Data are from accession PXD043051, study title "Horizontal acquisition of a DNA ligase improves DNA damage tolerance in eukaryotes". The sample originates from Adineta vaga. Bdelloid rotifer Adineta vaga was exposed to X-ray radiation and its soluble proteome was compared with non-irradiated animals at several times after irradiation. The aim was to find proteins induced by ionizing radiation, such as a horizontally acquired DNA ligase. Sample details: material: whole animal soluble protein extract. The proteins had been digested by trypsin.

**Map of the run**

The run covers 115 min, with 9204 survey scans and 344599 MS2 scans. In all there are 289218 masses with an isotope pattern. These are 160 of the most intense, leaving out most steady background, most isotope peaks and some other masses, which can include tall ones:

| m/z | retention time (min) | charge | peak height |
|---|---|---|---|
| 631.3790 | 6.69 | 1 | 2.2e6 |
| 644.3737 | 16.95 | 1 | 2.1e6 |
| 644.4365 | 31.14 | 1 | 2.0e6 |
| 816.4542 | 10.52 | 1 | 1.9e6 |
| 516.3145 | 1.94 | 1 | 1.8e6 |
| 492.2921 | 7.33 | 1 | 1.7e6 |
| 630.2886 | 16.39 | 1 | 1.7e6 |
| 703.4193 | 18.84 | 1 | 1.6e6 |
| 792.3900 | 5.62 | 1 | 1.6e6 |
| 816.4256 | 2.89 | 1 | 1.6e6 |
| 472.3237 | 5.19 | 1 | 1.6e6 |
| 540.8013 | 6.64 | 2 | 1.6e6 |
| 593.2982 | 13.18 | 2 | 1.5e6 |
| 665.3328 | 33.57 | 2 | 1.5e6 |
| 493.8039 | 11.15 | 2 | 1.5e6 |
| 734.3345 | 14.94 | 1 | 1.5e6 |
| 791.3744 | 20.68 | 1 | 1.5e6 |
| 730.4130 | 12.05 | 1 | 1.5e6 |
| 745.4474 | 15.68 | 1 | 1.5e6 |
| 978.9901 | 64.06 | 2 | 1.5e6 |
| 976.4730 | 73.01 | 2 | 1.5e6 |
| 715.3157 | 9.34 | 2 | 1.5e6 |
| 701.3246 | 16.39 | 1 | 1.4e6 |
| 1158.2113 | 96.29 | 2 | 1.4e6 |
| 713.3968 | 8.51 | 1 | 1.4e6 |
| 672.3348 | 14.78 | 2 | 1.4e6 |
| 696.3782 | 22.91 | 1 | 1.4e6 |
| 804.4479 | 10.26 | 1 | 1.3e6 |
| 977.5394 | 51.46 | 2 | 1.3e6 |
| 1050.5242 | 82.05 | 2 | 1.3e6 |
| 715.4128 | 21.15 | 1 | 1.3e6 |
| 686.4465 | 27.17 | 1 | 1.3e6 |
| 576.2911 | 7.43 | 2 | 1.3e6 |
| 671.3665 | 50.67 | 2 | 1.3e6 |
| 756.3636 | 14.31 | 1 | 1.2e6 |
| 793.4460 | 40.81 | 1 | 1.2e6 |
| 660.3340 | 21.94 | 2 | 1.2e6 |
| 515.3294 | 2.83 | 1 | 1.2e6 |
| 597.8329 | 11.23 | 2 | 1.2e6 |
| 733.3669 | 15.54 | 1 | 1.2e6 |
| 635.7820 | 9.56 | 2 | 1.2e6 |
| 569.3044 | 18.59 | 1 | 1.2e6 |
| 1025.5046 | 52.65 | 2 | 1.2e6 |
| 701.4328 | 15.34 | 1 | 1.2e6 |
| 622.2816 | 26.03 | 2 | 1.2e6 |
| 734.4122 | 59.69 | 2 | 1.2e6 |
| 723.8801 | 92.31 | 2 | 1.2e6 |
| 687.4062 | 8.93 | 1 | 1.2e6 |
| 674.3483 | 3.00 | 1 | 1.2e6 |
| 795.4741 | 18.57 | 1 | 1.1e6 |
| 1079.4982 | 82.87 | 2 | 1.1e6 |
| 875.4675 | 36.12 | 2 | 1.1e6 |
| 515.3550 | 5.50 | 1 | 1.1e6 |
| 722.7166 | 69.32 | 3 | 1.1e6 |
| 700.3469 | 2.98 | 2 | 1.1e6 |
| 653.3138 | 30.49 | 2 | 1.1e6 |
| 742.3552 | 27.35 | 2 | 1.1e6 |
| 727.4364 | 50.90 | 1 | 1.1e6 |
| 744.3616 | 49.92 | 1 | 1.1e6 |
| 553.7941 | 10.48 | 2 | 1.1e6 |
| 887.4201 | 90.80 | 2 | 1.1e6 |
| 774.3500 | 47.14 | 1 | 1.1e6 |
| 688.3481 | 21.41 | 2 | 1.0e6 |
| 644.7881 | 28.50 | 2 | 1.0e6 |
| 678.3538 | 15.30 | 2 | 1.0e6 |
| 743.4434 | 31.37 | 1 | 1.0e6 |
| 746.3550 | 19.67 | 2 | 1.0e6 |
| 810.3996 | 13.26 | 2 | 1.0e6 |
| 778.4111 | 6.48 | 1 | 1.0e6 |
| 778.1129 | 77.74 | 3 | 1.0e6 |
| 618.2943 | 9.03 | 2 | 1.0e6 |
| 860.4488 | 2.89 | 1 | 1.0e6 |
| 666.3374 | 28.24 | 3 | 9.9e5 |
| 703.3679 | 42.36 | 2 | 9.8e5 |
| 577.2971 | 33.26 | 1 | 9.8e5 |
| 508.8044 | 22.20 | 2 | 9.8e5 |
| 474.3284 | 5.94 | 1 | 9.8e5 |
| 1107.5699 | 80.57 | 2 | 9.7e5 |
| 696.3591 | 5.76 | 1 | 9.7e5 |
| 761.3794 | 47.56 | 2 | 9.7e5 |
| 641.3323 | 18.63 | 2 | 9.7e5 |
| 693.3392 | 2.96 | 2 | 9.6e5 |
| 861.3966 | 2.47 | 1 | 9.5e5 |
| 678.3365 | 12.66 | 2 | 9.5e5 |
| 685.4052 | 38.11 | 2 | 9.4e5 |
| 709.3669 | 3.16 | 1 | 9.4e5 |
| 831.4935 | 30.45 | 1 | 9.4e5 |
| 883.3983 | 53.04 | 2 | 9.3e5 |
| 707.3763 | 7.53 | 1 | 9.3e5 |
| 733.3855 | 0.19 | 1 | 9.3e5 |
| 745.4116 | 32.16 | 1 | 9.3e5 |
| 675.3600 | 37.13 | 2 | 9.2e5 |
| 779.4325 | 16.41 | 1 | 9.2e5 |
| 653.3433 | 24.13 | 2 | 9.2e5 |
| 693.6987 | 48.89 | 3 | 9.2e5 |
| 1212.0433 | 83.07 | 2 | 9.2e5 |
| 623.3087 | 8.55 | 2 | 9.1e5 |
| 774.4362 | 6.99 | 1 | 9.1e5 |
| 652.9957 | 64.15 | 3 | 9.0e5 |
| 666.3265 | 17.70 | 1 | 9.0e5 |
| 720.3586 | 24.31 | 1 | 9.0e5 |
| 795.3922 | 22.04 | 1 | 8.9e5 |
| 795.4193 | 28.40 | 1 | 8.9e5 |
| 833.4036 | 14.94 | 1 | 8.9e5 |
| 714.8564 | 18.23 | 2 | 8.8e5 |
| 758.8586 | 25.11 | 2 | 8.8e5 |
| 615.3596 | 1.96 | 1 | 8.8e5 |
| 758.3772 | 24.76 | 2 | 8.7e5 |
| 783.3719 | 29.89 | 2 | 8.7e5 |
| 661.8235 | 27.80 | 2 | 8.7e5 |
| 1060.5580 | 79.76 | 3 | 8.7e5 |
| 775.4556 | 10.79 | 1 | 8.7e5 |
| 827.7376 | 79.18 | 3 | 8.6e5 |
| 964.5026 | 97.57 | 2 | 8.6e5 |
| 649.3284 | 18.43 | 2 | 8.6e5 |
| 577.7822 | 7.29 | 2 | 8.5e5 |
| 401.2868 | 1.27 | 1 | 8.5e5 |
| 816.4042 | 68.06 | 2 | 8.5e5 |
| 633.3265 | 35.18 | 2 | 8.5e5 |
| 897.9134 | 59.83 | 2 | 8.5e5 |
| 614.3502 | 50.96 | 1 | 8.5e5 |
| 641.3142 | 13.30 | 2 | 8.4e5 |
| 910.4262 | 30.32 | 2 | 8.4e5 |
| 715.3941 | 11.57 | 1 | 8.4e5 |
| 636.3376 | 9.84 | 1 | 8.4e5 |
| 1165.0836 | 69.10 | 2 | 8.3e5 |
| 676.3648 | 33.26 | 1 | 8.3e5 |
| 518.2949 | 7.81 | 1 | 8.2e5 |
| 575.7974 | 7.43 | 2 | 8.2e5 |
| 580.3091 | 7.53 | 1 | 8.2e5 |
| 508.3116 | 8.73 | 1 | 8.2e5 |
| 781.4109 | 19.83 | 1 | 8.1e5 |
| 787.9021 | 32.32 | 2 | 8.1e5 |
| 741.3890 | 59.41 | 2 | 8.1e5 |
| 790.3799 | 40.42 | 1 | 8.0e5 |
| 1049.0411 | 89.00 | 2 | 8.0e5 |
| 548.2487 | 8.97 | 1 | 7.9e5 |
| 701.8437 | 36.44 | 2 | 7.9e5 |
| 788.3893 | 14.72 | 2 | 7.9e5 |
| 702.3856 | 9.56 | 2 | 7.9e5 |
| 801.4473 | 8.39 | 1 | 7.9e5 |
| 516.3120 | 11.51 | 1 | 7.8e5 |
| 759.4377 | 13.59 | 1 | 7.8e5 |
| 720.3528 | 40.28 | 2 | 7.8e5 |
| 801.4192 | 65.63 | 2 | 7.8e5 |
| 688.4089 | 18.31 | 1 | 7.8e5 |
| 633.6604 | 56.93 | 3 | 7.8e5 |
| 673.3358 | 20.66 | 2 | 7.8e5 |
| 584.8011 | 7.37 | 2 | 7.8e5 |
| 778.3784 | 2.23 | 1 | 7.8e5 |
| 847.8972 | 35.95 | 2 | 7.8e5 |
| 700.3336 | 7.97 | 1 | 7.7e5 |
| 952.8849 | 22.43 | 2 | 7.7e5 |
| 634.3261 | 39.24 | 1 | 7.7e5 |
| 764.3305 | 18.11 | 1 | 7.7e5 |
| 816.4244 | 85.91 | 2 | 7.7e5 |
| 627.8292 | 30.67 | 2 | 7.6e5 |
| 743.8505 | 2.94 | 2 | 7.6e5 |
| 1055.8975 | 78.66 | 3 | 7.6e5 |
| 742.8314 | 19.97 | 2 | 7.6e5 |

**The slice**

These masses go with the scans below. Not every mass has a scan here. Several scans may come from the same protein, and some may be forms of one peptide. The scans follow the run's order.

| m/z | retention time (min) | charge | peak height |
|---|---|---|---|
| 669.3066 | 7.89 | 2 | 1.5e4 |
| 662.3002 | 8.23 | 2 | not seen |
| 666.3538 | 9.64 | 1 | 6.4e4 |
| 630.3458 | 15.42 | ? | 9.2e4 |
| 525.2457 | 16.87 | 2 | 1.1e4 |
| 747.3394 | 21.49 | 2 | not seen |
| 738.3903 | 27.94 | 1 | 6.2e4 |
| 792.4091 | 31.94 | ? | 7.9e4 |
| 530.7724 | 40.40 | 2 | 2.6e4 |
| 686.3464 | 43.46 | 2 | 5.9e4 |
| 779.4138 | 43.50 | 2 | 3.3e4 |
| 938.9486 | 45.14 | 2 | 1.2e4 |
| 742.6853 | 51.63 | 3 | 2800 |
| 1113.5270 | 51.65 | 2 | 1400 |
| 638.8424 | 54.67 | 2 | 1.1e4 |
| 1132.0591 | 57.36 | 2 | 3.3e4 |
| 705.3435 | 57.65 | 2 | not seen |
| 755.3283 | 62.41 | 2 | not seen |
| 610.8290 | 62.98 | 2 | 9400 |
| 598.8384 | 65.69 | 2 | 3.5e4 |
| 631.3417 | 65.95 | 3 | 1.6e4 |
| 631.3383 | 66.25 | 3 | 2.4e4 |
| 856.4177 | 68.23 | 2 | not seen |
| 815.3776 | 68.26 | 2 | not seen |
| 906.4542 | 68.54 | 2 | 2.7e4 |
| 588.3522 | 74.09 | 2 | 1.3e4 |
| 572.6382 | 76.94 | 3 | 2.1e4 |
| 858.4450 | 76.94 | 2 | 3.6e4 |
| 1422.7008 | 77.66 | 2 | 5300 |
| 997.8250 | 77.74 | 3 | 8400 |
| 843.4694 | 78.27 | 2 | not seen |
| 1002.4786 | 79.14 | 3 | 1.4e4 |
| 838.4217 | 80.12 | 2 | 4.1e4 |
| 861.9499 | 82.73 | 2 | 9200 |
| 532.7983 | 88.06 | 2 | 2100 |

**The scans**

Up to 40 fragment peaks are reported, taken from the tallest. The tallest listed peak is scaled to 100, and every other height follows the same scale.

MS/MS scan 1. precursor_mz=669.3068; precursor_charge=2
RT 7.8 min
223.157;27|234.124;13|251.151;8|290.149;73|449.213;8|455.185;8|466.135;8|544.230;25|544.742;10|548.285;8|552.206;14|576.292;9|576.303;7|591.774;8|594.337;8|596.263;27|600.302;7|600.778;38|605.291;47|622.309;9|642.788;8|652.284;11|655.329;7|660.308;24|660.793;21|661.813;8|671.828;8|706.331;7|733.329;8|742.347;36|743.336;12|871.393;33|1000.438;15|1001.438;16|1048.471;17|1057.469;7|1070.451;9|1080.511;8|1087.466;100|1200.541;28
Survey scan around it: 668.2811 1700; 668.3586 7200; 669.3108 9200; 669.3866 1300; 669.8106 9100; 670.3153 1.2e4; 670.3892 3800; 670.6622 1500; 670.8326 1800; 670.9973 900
Assignments: nothing assigned
Suggested sequence: unidentified

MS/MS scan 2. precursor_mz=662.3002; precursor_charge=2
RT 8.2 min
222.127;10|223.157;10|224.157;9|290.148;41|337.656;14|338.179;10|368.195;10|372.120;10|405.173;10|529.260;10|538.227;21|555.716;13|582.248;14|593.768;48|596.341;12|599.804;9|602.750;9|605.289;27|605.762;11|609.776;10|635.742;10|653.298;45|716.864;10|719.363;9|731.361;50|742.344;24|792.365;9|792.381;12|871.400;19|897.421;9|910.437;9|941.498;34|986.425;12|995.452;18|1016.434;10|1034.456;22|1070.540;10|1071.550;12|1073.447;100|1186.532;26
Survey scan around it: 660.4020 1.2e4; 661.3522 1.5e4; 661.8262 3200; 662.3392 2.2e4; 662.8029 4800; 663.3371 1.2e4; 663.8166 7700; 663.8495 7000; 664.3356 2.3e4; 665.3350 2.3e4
Assignments: a2 at 223.157 | y2 at 290.148 | b3 at 338.179 | y3 at 405.173 | b5 at 582.248 | y10++ at 593.768 | y5 at 605.289 | precursor-H2O++ at 653.298 | y6 at 742.344 | y7 at 871.400 | y8 at 986.425 | b9-H2O at 1016.434 | b9 at 1034.456 | y9 at 1073.447 | y10 at 1186.532
Suggested sequence: HLSDEHSLDDR
P(correct): 99%
Source protein: Fork-head domain-containing protein (EDS130_LOCUS7614, A0A813WL90, Adineta ricciae)

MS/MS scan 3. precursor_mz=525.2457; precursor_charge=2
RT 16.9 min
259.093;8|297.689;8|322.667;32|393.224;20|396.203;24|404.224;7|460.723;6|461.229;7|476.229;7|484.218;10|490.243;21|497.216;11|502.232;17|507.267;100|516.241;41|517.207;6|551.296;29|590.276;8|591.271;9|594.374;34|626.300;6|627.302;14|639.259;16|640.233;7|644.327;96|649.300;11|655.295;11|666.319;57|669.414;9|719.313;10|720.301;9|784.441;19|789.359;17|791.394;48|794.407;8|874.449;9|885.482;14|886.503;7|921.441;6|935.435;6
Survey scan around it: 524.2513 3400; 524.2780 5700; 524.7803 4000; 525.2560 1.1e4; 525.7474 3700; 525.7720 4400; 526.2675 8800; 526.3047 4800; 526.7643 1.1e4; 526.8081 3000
Assignments: b2 at 259.093 | y5++ at 322.667 | y3 at 393.224 | y6++ at 396.203 | y7++ at 460.723 | y7++ isotope at 461.229 | y4-NH3 at 490.243 | y4 at 507.267 | precursor-H2O++ at 516.241 | y5-NH3 at 627.302 | b5-H2O at 639.259 | b5-NH3 at 640.233 | y5 at 644.327 | y6 at 791.394
Suggested sequence: EEFHNFAR
P(correct): 99%
Source protein: EF-hand domain-containing protein (EDS130_LOCUS38864, A0A815NQW1, Adineta ricciae)

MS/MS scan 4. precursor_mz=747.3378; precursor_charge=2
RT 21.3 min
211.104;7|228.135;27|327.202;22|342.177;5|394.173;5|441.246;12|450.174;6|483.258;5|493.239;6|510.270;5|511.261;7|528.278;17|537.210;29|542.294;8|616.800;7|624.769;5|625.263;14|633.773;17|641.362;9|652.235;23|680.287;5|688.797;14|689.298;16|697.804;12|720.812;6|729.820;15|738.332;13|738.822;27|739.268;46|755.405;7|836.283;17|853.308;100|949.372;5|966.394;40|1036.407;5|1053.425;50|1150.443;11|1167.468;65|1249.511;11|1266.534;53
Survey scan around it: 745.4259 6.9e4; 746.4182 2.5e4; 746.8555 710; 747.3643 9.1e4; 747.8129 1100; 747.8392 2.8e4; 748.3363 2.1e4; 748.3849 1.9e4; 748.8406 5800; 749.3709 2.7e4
Assignments: b2 at 228.135 | b3 at 327.202 | int QVN at 342.177 | b4 at 441.246 | y3 at 450.174 | b5-H2O at 510.270 | b5 at 528.278 | y4 at 537.210 | y11-H2O++ at 624.769 | y11-NH3++ at 625.263 | y11++ at 633.773 | b6 at 641.362 | y5 at 652.235 | y12-H2O++ at 688.797 | y12-H2O++ isotope at 689.298 | y12++ at 697.804 | precursor-H2O++ at 738.332 | precursor-NH3++ at 738.822 | y6 at 739.268 | b7 at 755.405 | y7-NH3 at 836.283 | y7 at 853.308 | y8-NH3 at 949.372 | y8 at 966.394 | y9-NH3 at 1036.407 | y9 at 1053.425 | y10-NH3 at 1150.443 | y10 at 1167.468 | y11-NH3 at 1249.511 | y11 at 1266.534
Suggested sequence: VQVNSLNSDSC[+57.0215]DR
P(correct): 99%
Source protein: Transmembrane 9 superfamily member (EDS130_LOCUS36858, A0A815LR72, Adineta ricciae)

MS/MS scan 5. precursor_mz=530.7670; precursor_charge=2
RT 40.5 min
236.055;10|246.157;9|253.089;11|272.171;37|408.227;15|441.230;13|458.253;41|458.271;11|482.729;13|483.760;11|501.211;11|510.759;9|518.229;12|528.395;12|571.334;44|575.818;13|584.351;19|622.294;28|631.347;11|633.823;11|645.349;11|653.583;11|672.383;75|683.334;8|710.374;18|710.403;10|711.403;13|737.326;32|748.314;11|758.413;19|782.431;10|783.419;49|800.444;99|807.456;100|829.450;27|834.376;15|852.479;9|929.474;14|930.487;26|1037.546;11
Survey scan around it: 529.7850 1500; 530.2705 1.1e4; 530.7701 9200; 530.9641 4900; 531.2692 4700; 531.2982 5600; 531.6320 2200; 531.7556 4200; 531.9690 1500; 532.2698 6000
Assignments: y3-NH3 at 441.230 | y3 at 458.253 | y4 at 571.334 | y5 at 672.383
Suggested sequence: C[+57.0215]DLTIPWR
P(correct): 70%
Source protein: a variant or close relative of TUG ubiquitin-like domain-containing protein (XAT740_LOCUS26946, A0A815B0J6, Adineta ricciae), if the peptide is right

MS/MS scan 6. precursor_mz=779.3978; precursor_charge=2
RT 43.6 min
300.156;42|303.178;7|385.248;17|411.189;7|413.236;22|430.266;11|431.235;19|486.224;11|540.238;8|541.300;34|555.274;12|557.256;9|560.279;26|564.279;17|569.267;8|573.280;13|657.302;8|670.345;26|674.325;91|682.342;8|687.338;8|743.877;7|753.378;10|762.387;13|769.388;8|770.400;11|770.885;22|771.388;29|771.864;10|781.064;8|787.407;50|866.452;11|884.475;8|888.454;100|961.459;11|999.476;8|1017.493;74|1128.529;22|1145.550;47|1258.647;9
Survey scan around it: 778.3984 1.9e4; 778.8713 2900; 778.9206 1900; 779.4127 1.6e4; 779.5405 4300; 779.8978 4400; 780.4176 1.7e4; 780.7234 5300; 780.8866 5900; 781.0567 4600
Assignments: b3 at 300.156 | y2 at 303.178 | a4 at 385.248 | b4 at 413.236 | y3 at 431.235 | b5 at 541.300 | y4 at 560.279 | y9-H2O++ at 564.279 | y9++ at 573.280 | y5-NH3 at 657.302 | b6 at 670.345 | y5 at 674.325 | y11++ at 687.338 | y12++ at 743.877 | b7-H2O at 753.378 | y6-H2O at 769.388 | precursor-H2O++ at 770.400 | precursor-NH3++ at 770.885 | b7 at 771.388 | y6 at 787.407 | b8-H2O at 866.452 | b8 at 884.475 | y7 at 888.454 | y8-H2O at 999.476 | y8 at 1017.493 | y9-NH3 at 1128.529 | y9 at 1145.550 | y10 at 1258.647
Suggested sequence: AIDLQETINEQQR
P(correct): 99%
Source protein: a variant or close relative of TUG ubiquitin-like domain-containing protein (XAT740_LOCUS26946, A0A815B0J6, Adineta ricciae)

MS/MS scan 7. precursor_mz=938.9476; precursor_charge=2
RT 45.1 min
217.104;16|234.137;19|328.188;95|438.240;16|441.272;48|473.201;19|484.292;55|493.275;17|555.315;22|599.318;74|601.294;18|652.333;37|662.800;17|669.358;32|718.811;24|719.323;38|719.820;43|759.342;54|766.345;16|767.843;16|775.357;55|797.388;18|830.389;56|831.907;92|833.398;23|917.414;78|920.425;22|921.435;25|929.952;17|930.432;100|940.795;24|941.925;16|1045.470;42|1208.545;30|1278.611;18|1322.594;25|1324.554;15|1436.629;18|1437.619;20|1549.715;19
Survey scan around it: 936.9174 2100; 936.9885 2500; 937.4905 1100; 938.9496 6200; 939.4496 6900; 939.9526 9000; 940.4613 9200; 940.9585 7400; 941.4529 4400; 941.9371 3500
Assignments: b3 at 328.188 | b4 at 441.272 | y4 at 484.292 | b5 at 555.315 | y5 at 599.318 | b6-NH3 at 652.333 | b6 at 669.358 | y12++ at 718.811 | y6 at 759.342 | y13-H2O++ at 766.345 | y13++ at 775.357 | y7 at 830.389 | y14++ at 831.907 | y8 at 917.414 | precursor-H2O++ at 929.952 | precursor-NH3++ at 930.432 | y9 at 1045.470 | y10 at 1208.545 | y11 at 1322.594 | y12 at 1436.629 | y13 at 1549.715
Suggested sequence: DVLLNNYQSAC[+57.0215]DHLSK
P(correct): 99%
Source protein: TUG ubiquitin-like domain-containing protein (XAT740_LOCUS26946, A0A815B0J6, Adineta ricciae)

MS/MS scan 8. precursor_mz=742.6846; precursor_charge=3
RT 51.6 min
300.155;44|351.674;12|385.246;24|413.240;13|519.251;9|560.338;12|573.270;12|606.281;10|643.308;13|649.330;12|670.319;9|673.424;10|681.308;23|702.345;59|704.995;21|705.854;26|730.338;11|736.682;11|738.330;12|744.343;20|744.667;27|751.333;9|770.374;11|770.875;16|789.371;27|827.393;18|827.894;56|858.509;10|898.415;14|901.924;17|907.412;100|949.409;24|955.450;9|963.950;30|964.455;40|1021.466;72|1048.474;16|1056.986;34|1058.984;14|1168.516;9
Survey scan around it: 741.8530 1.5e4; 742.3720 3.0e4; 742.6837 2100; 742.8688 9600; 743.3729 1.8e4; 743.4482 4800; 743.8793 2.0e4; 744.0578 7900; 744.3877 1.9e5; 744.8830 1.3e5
Assignments: b3 at 300.155 | a4 at 385.246 | b4 at 413.240 | y5 at 560.338 | b5 at 573.270 | y6 at 673.424 | y18+++ at 681.308 | y19+++ at 704.995 | y13++ at 705.854 | precursor-H2O+++ at 736.682 | y14++ at 770.374 | y14++ isotope at 770.875 | y15++ at 827.393 | y8 at 858.509 | y16++ at 907.412 | y17++ at 963.950 | y17++ isotope at 964.455 | y18++ at 1021.466 | y19-NH3++ at 1048.474 | y19++ at 1056.986
Suggested sequence: LADIC[+57.0215]NENGDHENALSNVLK
P(correct): 99%
Source protein: TUG ubiquitin-like domain-containing protein (XAT740_LOCUS26946, A0A815B0J6, Adineta ricciae)

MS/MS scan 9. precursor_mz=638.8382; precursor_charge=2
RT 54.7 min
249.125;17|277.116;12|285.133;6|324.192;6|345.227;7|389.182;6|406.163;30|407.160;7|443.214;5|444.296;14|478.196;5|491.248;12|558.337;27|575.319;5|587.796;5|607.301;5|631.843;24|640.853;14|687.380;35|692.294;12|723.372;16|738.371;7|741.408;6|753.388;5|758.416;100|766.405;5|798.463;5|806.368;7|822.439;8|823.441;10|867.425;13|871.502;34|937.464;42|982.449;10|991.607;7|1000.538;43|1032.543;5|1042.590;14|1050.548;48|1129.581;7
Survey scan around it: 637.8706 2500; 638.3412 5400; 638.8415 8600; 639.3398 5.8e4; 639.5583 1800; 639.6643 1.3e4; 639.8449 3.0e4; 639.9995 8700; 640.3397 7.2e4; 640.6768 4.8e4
Assignments: a2 at 249.125 | b2 at 277.116 | y3 at 345.227 | b3 at 406.163 | int EEIA at 443.214 | y4 at 444.296 | y5 at 558.337 | y6 at 687.380 | y7 at 758.416 | y8 at 871.502 | y9 at 1000.538 | y10 at 1129.581
Suggested sequence: FEEIAENVLGR
P(correct): 90%
Source protein: Anion exchange protein (EDS130_LOCUS21692, A0A814RGQ8, Adineta ricciae)
Likely interfering peptide: NILDVDYNALK [z=2] - y6 at 723.372 | y7 at 822.439 | y8 at 937.464 | y9 at 1050.548

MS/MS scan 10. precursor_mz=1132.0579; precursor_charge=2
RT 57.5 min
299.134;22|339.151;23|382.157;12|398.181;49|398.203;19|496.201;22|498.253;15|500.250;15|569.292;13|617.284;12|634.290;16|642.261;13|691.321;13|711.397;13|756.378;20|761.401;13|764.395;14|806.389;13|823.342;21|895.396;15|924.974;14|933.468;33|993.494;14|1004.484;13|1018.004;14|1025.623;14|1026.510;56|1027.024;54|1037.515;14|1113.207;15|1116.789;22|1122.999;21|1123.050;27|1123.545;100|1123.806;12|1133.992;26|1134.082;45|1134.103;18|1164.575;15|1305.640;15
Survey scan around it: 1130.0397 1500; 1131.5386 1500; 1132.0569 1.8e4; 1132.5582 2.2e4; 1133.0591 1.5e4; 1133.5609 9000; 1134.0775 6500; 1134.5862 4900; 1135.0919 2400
Assignments: nothing assigned
Suggested sequence: unknown

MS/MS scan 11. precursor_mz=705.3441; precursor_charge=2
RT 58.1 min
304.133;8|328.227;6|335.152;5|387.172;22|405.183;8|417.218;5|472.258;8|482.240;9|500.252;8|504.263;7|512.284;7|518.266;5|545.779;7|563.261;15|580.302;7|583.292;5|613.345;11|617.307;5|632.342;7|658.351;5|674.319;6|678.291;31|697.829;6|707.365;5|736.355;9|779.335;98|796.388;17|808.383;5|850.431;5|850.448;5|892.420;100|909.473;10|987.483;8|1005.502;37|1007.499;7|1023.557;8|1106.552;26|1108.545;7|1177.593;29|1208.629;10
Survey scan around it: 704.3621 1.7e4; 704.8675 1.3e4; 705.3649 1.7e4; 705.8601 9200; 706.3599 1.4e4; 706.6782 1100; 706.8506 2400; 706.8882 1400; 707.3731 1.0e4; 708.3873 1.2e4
Assignments: b3 at 304.133 | int TIL at 328.227 | y2 at 335.152 | b4-H2O at 387.172 | b4 at 405.183 | int MATI at 417.218 | b5-H2O at 500.252 | b5 at 518.266 | y4 at 563.261 | y10-H2O++ at 580.302 | b6-H2O at 613.345 | y5 at 678.291 | y6 at 779.335 | y7 at 892.420 | y8-H2O at 987.483 | y8 at 1005.502 | y9 at 1106.552 | y10 at 1177.593
Suggested sequence: TMATILTDDIC[+57.0215]R
P(correct): 99%
Source protein: Anion exchange protein (EDS130_LOCUS21692, A0A814RGQ8, Adineta ricciae)

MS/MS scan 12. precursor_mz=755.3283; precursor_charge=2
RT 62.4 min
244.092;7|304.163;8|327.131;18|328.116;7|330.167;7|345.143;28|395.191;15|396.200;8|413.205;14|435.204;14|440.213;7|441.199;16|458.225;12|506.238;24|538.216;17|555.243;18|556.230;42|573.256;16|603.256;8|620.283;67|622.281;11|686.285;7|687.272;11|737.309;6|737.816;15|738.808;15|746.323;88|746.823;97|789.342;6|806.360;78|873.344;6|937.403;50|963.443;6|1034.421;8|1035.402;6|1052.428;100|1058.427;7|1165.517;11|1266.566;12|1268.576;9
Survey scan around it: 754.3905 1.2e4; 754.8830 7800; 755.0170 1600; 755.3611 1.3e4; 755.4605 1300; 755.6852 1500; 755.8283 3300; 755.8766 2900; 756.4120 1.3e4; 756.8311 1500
Assignments: b2 at 244.092 | y2 at 304.163 | b3-H2O at 327.131 | b3-NH3 at 328.116 | int DTI at 330.167 | b3 at 345.143 | y3 at 435.204 | b4-H2O at 440.213 | b4-NH3 at 441.199 | b4 at 458.225 | y4 at 506.238 | b5-H2O at 555.243 | b5-NH3 at 556.230 | b5 at 573.256 | y5-NH3 at 603.256 | y5 at 620.283 | b6-H2O at 686.285 | b6-NH3 at 687.272 | precursor-H2O++ at 746.323 | precursor-NH3++ at 746.823 | y6-NH3 at 789.342 | y6 at 806.360 | b7-NH3 at 873.344 | y7 at 937.403 | y8-H2O at 1034.421 | y8-NH3 at 1035.402 | y8 at 1052.428 | b9-NH3 at 1058.427 | y9 at 1165.517 | y10 at 1266.566
Suggested sequence: QDTIDMWNAMER
P(correct): 99%
Source protein: Di-N-acetylchitobiase (XAT740_LOCUS24179, A0A814X385, Adineta ricciae)

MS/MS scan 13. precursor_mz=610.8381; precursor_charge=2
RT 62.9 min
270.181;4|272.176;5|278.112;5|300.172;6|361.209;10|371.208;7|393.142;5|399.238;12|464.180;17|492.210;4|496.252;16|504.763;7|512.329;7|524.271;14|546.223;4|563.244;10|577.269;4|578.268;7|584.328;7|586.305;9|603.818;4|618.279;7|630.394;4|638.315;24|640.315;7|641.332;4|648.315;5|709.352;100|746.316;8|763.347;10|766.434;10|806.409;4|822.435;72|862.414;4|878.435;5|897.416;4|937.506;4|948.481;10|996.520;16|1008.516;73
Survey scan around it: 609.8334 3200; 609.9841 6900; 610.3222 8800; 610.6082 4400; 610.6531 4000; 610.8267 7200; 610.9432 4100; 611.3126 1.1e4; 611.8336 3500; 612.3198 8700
Assignments: int WL-CO at 272.176 | int NY at 278.112 | int WL at 300.172 | y3 at 361.209 | int WLA at 371.208 | int NYD at 393.142 | b3 at 399.238 | int ANYD at 464.180 | int NYDV at 492.210 | y8-NH3++ at 496.252 | y8++ at 504.763 | b4 at 512.329 | y4 at 524.271 | y5 at 638.315 | y6 at 709.352 | y7 at 822.435 | y8 at 1008.516
Suggested sequence: LVWLANYDVK
P(correct): 50%
Also possible: LVWIANYDVK 50%
Leucine and isoleucine cannot be told apart here.
Source protein: Di-N-acetylchitobiase (XAT740_LOCUS24179, A0A814X385, Adineta ricciae)

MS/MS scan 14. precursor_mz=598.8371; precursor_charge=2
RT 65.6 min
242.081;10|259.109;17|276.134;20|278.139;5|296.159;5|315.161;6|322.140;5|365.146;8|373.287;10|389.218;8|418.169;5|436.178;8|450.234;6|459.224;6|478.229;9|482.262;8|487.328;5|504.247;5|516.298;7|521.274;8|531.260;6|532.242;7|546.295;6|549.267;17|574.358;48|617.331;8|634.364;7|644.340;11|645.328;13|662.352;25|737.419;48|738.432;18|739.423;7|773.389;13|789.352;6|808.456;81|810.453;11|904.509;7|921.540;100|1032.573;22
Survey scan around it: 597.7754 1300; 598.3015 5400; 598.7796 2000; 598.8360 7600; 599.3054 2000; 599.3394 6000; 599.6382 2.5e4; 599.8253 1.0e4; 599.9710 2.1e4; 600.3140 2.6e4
Assignments: b2-NH3 at 259.109 | b2 at 276.134 | int AYS at 322.140 | int YSN at 365.146 | b3 at 389.218 | int YSNL at 478.229 | y4 at 487.328 | y9-H2O++ at 516.298 | y5 at 574.358 | y6 at 737.419 | y7 at 808.456 | y8-NH3 at 904.509 | y8 at 921.540 | y9-NH3 at 1032.573
Suggested sequence: FQLAYSNLLK
P(correct): 99%
Source protein: Signal recognition particle 14 kDa protein (EDS130_LOCUS2425, A0A814BJW9, Adineta ricciae)

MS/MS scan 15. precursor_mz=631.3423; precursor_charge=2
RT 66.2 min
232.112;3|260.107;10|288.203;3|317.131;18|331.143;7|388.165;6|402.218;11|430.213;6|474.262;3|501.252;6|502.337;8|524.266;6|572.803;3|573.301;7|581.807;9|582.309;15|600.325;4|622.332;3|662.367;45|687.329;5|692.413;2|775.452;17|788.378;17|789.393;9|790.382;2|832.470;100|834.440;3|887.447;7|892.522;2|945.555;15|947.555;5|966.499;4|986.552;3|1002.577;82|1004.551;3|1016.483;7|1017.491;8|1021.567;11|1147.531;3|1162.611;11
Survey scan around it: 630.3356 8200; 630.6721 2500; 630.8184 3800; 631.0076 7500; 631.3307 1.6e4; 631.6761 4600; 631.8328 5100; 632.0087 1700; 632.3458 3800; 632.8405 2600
Assignments: a2 at 232.112 | b2 at 260.107 | y2 at 288.203 | b3 at 317.131 | int C[+57.0215]GL at 331.143 | int C[+57.0215]GLG at 388.165 | a4 at 402.218 | b4 at 430.213 | y4 at 502.337 | y10-H2O++ at 572.803 | y10-NH3++ at 573.301 | y10++ at 581.807 | b6-H2O at 582.309 | b6 at 600.325 | precursor-H2O++ at 622.332 | y5 at 662.367 | y6 at 775.452 | y7 at 832.470 | y8 at 945.555 | y9 at 1002.577 | y10 at 1162.611
Suggested sequence: VC[+57.0215]GLGLC[+57.0215]TLLR
P(correct): 75%

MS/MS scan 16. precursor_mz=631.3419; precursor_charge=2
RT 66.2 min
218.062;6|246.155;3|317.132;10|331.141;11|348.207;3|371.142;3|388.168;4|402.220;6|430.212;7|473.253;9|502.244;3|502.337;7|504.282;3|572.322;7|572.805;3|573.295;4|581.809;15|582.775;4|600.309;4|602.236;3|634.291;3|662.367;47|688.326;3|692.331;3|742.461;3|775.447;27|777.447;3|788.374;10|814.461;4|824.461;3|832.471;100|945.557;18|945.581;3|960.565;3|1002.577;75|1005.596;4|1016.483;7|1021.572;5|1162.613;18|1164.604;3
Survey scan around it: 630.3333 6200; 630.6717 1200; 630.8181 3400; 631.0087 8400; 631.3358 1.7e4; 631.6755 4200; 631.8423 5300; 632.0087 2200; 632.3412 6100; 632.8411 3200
Assignments: int C[+57.0215]G at 218.062 | b3 at 317.132 | int C[+57.0215]GL at 331.141 | int C[+57.0215]GLG at 388.168 | a4 at 402.220 | b4 at 430.212 | y4 at 502.337 | a6 at 572.322 | y10-H2O++ at 572.805 | y10-NH3++ at 573.295 | y10++ at 581.809 | b6 at 600.309 | y5 at 662.367 | y6 at 775.447 | y7-H2O at 814.461 | y7 at 832.471 | y8 at 945.557 | y9 at 1002.577 | y10 at 1162.613
Suggested sequence: VC[+57.0215]GLGLC[+57.0215]TLLR
P(correct): 75%

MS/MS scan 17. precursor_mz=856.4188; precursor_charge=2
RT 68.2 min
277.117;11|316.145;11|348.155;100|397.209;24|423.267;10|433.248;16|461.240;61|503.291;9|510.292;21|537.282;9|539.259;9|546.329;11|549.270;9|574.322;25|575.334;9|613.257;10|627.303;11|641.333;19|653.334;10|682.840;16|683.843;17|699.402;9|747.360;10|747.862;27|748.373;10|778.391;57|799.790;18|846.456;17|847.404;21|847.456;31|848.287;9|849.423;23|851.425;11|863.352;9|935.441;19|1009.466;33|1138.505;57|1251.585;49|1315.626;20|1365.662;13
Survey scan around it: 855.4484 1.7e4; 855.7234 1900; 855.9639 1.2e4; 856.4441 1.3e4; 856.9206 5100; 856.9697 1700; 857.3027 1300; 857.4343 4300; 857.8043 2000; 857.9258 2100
Assignments: int FE at 277.117 | b3 at 348.155 | y3 at 397.209 | b4 at 461.240 | y4 at 510.292 | a5 at 546.329 | b5 at 574.322 | y5 at 641.333 | y11++ at 682.840 | y12++ at 747.360 | y6 at 778.391 | precursor-H2O++ at 847.404 | y7 at 849.423 | y8 at 1009.466 | y9 at 1138.505 | y10 at 1251.585 | b11 at 1315.626
Suggested sequence: AFEILEC[+57.0215]AHMIYSK
P(correct): 99%
Source protein: TUG ubiquitin-like domain-containing protein (XAT740_LOCUS26946, A0A815B0J6, Adineta ricciae)

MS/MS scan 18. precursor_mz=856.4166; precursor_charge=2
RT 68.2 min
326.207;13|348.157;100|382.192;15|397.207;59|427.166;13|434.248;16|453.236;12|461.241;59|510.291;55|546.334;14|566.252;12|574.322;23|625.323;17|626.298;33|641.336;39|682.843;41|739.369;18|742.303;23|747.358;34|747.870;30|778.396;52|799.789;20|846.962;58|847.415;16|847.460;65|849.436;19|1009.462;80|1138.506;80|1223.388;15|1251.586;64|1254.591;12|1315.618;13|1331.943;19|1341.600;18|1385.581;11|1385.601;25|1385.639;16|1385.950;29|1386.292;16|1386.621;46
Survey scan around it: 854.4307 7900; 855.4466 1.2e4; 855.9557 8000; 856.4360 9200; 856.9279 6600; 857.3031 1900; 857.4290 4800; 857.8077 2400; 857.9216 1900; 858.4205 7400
Same precursor as scan 17 and at about the same time. Recurring here: scan 17's y5, y6, y7, y8, y9, y10, y11++ and y12++.
Assignments: b3 at 348.157 | int HMI at 382.192 | y3 at 397.207 | b4 at 461.241 | y4 at 510.291 | a5 at 546.334 | b5 at 574.322 | y10++ at 626.298 | y5 at 641.336 | y11++ at 682.843 | y12++ at 747.358 | y6 at 778.396 | precursor-H2O++ at 847.415 | y7 at 849.436 | y8 at 1009.462 | y9 at 1138.506 | y10 at 1251.586 | b11 at 1315.618
Suggested sequence: AFEILEC[+57.0215]AHMIYSK
P(correct): 99%
Source protein: TUG ubiquitin-like domain-containing protein (XAT740_LOCUS26946, A0A815B0J6, Adineta ricciae)

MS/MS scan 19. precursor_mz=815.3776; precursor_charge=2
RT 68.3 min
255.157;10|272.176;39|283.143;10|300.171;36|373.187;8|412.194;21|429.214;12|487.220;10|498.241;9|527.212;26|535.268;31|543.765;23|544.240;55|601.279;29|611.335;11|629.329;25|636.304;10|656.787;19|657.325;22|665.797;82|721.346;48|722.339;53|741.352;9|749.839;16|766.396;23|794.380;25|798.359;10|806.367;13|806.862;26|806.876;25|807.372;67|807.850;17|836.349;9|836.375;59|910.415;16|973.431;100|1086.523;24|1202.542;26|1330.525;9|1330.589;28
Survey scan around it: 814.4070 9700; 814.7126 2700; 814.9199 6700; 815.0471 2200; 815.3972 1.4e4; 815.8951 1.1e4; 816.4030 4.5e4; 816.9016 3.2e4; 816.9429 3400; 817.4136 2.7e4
Assignments: nothing assigned
Suggested sequence: no reliable match

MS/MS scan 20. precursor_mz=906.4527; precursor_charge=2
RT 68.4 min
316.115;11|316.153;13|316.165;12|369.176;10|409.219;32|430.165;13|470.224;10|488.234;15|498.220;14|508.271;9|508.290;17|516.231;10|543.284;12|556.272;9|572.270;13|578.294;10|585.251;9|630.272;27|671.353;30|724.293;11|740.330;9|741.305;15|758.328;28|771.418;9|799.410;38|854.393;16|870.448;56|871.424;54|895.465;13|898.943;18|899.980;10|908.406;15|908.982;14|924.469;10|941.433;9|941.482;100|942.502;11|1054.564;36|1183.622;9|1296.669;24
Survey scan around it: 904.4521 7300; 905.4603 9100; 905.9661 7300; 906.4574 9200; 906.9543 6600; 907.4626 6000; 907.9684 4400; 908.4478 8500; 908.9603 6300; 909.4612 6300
Assignments: int DEA at 316.115 | b3 at 316.153 | y3 at 409.219 | a5 at 488.234 | b5-H2O at 498.220 | y4 at 508.290 | b5 at 516.231 | b6 at 630.272 | y5 at 671.353 | b7-H2O at 740.330 | b7-NH3 at 741.305 | b7 at 758.328 | y6 at 799.410 | b8-NH3 at 854.393 | y7 at 870.448 | b8 at 871.424 | y8-NH3 at 924.469 | y8 at 941.482 | y9 at 1054.564 | y11 at 1296.669
Suggested sequence: SIDEANQLAAQYVFSR
P(correct): 99%
Source protein: TUG ubiquitin-like domain-containing protein (XAT740_LOCUS26946, A0A815B0J6, Adineta ricciae)

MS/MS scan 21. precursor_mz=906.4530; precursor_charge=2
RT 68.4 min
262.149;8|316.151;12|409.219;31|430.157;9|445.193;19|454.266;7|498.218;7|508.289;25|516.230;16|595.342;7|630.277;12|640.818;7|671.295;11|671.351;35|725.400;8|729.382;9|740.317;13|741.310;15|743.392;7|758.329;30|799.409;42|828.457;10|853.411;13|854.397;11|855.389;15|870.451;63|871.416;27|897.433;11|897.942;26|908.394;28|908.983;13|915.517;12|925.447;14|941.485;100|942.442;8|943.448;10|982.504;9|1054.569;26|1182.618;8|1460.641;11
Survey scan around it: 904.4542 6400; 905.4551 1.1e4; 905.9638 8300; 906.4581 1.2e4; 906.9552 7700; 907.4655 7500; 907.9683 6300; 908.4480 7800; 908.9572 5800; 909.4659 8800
Same precursor as scan 20 and at about the same time. Shared peaks include that scan's b8, y3, y4, y5, y6, y7, y8 and y9.
Assignments: y2 at 262.149 | b3 at 316.151 | y3 at 409.219 | int DEAN at 430.157 | b4 at 445.193 | b5-H2O at 498.218 | y4 at 508.289 | b5 at 516.230 | b6 at 630.277 | y5 at 671.351 | b7-H2O at 740.317 | b7-NH3 at 741.310 | b7 at 758.329 | y6 at 799.409 | b8-H2O at 853.411 | b8-NH3 at 854.397 | y7 at 870.451 | b8 at 871.416 | precursor-H2O++ at 897.433 | precursor-NH3++ at 897.942 | y8 at 941.485 | b9 at 942.442 | y9 at 1054.569 | y10 at 1182.618
Suggested sequence: SIDEANQLAAQYVFSR
P(correct): 99%
Source protein: TUG ubiquitin-like domain-containing protein (XAT740_LOCUS26946, A0A815B0J6, Adineta ricciae)

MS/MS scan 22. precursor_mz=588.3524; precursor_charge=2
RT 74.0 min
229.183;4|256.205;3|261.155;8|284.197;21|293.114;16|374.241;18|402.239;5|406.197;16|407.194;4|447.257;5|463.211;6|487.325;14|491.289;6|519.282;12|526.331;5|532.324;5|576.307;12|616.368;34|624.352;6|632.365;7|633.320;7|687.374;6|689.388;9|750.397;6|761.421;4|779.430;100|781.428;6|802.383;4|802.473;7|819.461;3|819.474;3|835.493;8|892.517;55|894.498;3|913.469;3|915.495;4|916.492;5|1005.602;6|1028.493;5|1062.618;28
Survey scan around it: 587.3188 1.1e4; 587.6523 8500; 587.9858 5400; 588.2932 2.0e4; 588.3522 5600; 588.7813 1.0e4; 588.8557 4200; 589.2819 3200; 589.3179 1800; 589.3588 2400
Assignments: a3 at 256.205 | y2 at 261.155 | b3 at 284.197 | int YE at 293.114 | y3 at 374.241 | int IYE at 406.197 | int GLIY at 447.257 | y4 at 487.325 | int LIYE at 519.282 | y5 at 616.368 | b6 at 689.388 | y6-H2O at 761.421 | y6 at 779.430 | b7 at 802.473 | y7 at 892.517 | y8 at 1005.602 | y9 at 1062.618
Suggested sequence: LGLIYELINK
P(correct): 99%
Source protein: TUG ubiquitin-like domain-containing protein (XAT740_LOCUS26946, A0A815B0J6, Adineta ricciae)

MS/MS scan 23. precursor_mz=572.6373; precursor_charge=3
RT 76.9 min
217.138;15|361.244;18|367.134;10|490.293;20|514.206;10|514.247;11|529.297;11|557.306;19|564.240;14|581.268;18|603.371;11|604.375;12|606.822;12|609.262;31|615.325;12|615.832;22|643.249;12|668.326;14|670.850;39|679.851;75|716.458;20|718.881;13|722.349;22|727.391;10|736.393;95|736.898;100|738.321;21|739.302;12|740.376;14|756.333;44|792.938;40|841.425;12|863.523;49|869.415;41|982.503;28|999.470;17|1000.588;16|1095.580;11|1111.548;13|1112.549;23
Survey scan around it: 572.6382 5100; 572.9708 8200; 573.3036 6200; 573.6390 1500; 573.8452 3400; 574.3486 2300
Assignments: nothing assigned
Suggested sequence: no peptide assigned

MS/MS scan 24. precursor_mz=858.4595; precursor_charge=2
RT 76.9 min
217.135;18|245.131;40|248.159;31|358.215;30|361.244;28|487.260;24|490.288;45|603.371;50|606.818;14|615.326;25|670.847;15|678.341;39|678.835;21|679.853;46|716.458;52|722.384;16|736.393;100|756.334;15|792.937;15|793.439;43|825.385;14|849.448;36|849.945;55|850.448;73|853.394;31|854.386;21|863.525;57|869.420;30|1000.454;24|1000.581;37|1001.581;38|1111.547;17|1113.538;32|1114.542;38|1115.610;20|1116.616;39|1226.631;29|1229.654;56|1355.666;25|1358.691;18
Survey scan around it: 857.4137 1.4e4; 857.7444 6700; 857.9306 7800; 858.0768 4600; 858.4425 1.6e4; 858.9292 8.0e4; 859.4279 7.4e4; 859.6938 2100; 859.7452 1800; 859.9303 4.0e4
Assignments: nothing assigned
Suggested sequence: not identified

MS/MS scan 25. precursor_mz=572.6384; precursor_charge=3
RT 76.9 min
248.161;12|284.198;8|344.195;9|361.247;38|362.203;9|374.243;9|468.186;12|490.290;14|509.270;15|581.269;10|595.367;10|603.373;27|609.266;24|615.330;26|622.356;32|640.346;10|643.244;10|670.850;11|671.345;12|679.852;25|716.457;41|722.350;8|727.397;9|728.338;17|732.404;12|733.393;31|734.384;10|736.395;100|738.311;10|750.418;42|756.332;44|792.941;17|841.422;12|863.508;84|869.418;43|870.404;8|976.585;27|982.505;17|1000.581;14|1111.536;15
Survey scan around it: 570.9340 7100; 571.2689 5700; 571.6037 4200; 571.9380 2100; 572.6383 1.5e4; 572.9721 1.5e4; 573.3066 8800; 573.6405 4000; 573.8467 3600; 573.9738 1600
Assignments: nothing assigned
Suggested sequence: no confident match

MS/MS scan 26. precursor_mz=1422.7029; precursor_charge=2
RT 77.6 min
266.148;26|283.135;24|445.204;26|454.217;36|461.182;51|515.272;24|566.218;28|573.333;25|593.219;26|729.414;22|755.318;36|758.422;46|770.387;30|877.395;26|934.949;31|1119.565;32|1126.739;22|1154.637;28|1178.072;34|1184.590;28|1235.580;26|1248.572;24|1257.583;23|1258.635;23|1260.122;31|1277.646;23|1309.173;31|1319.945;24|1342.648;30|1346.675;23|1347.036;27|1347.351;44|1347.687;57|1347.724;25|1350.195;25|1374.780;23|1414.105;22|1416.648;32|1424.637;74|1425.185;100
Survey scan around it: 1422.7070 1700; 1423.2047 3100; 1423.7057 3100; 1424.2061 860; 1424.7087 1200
Assignments: nothing assigned
Suggested sequence: none found

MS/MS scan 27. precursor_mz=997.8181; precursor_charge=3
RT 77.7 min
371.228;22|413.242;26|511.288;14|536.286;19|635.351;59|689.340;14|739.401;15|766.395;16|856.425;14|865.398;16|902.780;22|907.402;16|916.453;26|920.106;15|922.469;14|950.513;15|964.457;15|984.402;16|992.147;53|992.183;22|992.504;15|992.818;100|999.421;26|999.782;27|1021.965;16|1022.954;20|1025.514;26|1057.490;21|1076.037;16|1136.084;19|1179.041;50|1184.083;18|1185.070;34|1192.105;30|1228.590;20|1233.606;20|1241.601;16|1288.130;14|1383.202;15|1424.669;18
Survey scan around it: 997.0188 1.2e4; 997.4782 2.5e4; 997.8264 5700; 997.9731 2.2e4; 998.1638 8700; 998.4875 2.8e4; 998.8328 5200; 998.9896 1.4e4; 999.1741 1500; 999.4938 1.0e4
Assignments: int LADI at 413.242 | b5 at 536.286 | b6 at 635.351 | b7 at 766.395 | y16++ at 907.402 | b9 at 950.513 | precursor-NH3+++ at 992.147 | y21++ at 1179.041 | y22++ at 1228.590 | y23-H2O++ at 1288.130
Suggested sequence: LGDLHVMLADIC[+57.0215]NENGDHENALSNVLK
P(correct): 30%
Also possible: LGDIHVMLADIC[+57.0215]NENGDHENALSNVLK 30%
Leucine and isoleucine cannot be told apart here.
Source protein: TUG ubiquitin-like domain-containing protein (XAT740_LOCUS26946, A0A815B0J6, Adineta ricciae), if the peptide is right

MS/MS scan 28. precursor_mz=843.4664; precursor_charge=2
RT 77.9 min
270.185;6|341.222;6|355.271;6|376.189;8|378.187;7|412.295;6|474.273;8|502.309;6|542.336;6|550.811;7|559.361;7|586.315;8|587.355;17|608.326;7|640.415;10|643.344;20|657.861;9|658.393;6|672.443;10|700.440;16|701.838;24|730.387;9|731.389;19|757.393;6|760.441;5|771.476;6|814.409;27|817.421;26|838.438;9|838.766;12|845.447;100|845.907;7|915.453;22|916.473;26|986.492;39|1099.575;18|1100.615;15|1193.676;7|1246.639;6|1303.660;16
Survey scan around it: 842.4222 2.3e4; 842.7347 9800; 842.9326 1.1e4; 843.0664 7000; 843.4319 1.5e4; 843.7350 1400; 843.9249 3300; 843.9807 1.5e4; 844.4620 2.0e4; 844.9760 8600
Assignments: b3 at 270.185 | a6 at 559.361 | y5 at 586.315 | b6 at 587.355 | y6 at 643.344 | a7 at 672.443 | b7 at 700.440 | y7 at 757.393 | b8 at 771.476 | y8 at 814.409 | y9 at 915.453 | y10 at 986.492 | y11 at 1099.575 | b12 at 1100.615 | y12 at 1246.639 | y13 at 1303.660
Suggested sequence: LGVLGFLATGNGPNDIK
P(correct): 99%
Source protein: Carboxylic ester hydrolase (EDS130_LOCUS37429, A0A815MT48, Adineta ricciae)

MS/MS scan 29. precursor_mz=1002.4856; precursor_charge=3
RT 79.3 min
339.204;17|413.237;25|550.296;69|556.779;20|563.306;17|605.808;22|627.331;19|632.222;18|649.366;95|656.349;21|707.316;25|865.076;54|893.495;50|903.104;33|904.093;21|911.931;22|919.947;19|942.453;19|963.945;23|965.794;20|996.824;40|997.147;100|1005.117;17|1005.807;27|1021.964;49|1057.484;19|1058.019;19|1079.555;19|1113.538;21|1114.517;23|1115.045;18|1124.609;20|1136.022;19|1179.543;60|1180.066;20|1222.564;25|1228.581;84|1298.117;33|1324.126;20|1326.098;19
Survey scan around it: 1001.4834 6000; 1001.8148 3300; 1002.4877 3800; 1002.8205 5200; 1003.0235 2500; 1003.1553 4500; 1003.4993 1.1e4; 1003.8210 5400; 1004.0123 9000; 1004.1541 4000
Assignments: nothing assigned
Suggested sequence: no confident match

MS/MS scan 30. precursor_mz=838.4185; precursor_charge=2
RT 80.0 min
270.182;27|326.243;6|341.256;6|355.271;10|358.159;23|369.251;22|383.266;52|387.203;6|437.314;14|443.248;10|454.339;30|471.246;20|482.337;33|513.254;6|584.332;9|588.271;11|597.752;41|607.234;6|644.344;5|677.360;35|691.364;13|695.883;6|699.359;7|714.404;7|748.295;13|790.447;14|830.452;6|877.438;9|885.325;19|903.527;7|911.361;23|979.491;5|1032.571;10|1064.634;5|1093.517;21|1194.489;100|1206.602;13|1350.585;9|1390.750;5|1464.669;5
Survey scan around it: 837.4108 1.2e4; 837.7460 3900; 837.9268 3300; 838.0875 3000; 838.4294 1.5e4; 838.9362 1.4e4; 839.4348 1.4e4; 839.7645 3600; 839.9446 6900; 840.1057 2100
Assignments: int VLG at 270.182 | b3 at 326.243 | a4 at 355.271 | int VLGV at 369.251 | b4 at 383.266 | a5 at 454.339 | b5 at 482.337 | y4 at 588.271 | y8++ at 597.752 | int PWYC[+57.0215] at 607.234 | y5 at 748.295 | int PWYC[+57.0215]YD at 885.325 | y6 at 911.361 | y8 at 1194.489 | y10 at 1350.585
Suggested sequence: LVLGVPWYC[+57.0215]YDYK
P(correct): 99%
Source protein: a variant or close relative of Di-N-acetylchitobiase (XAT740_LOCUS24179, A0A814X385, Adineta ricciae)
Likely interfering peptide: WVTSGIELIGSTLGSR [z=2] - b3 at 387.203 | b6 at 644.344 | y7 at 677.360 | y8 at 790.447 | y9 at 903.527 | y10 at 1032.571 | y14 at 1390.750

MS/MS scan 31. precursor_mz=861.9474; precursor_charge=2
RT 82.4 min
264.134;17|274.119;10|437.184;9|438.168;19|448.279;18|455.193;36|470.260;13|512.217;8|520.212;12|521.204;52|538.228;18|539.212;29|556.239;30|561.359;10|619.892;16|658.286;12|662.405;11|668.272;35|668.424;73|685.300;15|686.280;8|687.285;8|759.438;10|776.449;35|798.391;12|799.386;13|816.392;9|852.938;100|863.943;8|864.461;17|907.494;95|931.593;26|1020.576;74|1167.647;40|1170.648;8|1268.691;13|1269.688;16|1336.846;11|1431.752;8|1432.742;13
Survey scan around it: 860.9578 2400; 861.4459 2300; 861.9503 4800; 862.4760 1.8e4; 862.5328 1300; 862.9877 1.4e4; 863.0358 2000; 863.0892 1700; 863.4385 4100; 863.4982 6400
Assignments: a2 at 264.134 | b2-H2O at 274.119 | b3-H2O at 437.184 | b3-NH3 at 438.168 | y4 at 448.279 | b3 at 455.193 | b4-H2O at 538.228 | b4-NH3 at 539.212 | b4 at 556.239 | y5 at 561.359 | y6 at 662.405 | b5-H2O at 685.300 | b5-NH3 at 686.280 | y7 at 776.449 | b6 at 816.392 | precursor-H2O++ at 852.938 | y8 at 907.494 | y9 at 1020.576 | y10 at 1167.647 | y11 at 1268.691 | y11 isotope at 1269.688 | y12 at 1431.752
Suggested sequence: QYYTFLMNTLSITK
P(correct): 99%
Source protein: Diphthamide biosynthesis protein 2 (EDS130_LOCUS383, A0A813MLA7, Adineta ricciae)

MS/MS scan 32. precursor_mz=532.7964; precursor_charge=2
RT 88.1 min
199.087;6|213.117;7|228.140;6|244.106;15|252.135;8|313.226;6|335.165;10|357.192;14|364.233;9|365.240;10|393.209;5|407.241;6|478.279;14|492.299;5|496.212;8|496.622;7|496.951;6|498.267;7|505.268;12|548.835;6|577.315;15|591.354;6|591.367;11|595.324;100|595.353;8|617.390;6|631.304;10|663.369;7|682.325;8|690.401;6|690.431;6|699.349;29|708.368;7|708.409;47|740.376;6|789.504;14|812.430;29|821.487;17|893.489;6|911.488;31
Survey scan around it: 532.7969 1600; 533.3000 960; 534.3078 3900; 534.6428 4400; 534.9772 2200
Assignments: b2 at 244.106 | b3 at 357.192 | y4 at 498.267 | y5 at 595.324 | y6 at 708.409 | y7 at 821.487
Suggested sequence: GWLIPFFGK
P(correct): 35%
Also possible: GWIIPFFGK 35%
Leucine and isoleucine cannot be told apart here.
Source protein: Anion exchange protein (EDS130_LOCUS21692, A0A814RGQ8, Adineta ricciae), if the peptide is right

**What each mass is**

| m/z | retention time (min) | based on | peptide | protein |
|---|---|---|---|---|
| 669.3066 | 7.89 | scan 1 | no label | - |
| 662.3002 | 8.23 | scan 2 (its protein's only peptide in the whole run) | HLSDEHSLDDR | Fork-head domain-containing protein (A0A813WL90) (rests on one peptide) |
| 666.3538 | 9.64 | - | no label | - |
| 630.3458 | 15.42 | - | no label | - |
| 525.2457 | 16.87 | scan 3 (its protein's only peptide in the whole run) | EEFHNFAR | EF-hand domain-containing protein (A0A815NQW1) (rests on one peptide) |
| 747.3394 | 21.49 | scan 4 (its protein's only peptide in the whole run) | VQVNSLNSDSC[+57.0215]DR | Transmembrane 9 superfamily member (A0A815LR72) (rests on one peptide) |
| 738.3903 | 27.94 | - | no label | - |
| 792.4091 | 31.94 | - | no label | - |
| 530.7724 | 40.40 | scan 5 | C[+57.0215]DLTIPWR (uncertain) | a variant or close relative of TUG ubiquitin-like domain-containing protein (A0A815B0J6), if the peptide is right |
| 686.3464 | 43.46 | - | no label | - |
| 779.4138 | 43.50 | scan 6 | AIDLQETINEQQR | a variant or close relative of TUG ubiquitin-like domain-containing protein (A0A815B0J6) |
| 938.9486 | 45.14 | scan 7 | DVLLNNYQSAC[+57.0215]DHLSK | TUG ubiquitin-like domain-containing protein (A0A815B0J6) |
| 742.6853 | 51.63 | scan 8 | LADIC[+57.0215]NENGDHENALSNVLK | TUG ubiquitin-like domain-containing protein (A0A815B0J6) |
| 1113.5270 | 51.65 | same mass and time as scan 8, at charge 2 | LADIC[+57.0215]NENGDHENALSNVLK | TUG ubiquitin-like domain-containing protein (A0A815B0J6) |
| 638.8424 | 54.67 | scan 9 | FEEIAENVLGR | Anion exchange protein (A0A814RGQ8) |
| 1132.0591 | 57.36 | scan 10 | no label | - |
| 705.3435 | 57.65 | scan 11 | TMATILTDDIC[+57.0215]R | Anion exchange protein (A0A814RGQ8) |
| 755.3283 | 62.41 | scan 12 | QDTIDMWNAMER | Di-N-acetylchitobiase (A0A814X385) |
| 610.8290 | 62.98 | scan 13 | LVWLANYDVK (I or L uncertain) | Di-N-acetylchitobiase (A0A814X385) |
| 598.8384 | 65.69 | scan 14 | FQLAYSNLLK | Signal recognition particle 14 kDa protein (A0A814BJW9) |
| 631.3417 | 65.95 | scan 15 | VC[+57.0215]GLGLC[+57.0215]TLLR (uncertain) | - |
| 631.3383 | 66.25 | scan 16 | VC[+57.0215]GLGLC[+57.0215]TLLR (uncertain) | - |
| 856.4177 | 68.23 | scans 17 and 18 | AFEILEC[+57.0215]AHMIYSK | TUG ubiquitin-like domain-containing protein (A0A815B0J6) |
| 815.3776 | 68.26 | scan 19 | no label | - |
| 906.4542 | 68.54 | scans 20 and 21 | SIDEANQLAAQYVFSR | TUG ubiquitin-like domain-containing protein (A0A815B0J6) |
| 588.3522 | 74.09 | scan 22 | LGLIYELINK | TUG ubiquitin-like domain-containing protein (A0A815B0J6) |
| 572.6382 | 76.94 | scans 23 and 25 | no label | - |
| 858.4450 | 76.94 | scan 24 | no label | - |
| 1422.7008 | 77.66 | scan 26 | no label | - |
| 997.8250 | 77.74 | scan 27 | LGDLHVMLADIC[+57.0215]NENGDHENALSNVLK (only a guess) | TUG ubiquitin-like domain-containing protein (A0A815B0J6), if the peptide is right |
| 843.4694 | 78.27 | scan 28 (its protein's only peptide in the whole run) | LGVLGFLATGNGPNDIK | Carboxylic ester hydrolase (A0A815MT48) (rests on one peptide) |
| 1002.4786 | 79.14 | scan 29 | no label | - |
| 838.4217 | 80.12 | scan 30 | LVLGVPWYC[+57.0215]YDYK | a variant or close relative of Di-N-acetylchitobiase (A0A814X385) |
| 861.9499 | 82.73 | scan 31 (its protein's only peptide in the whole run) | QYYTFLMNTLSITK | Diphthamide biosynthesis protein 2 (A0A813MLA7) (rests on one peptide) |
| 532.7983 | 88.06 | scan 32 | GWLIPFFGK (only a guess) | Anion exchange protein (A0A814RGQ8), if the peptide is right |

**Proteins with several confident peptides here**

- Scans 6, 7, 8, 17, 18, 20, 21 and 22: 6 peptides of TUG ubiquitin-like domain-containing protein (XAT740_LOCUS26946, A0A815B0J6, Adineta ricciae) or of its close relatives. Scans 5 and 27 may belong here too.
- Scans 9 and 11: 2 peptides of Anion exchange protein (EDS130_LOCUS21692, A0A814RGQ8, Adineta ricciae). These scans cover residues 84-94 and 309-320 of its 1083 residues. Scan 32 may belong here too.
- Scans 12, 13 and 30: 3 peptides of Di-N-acetylchitobiase (XAT740_LOCUS24179, A0A814X385, Adineta ricciae) or of its close relatives.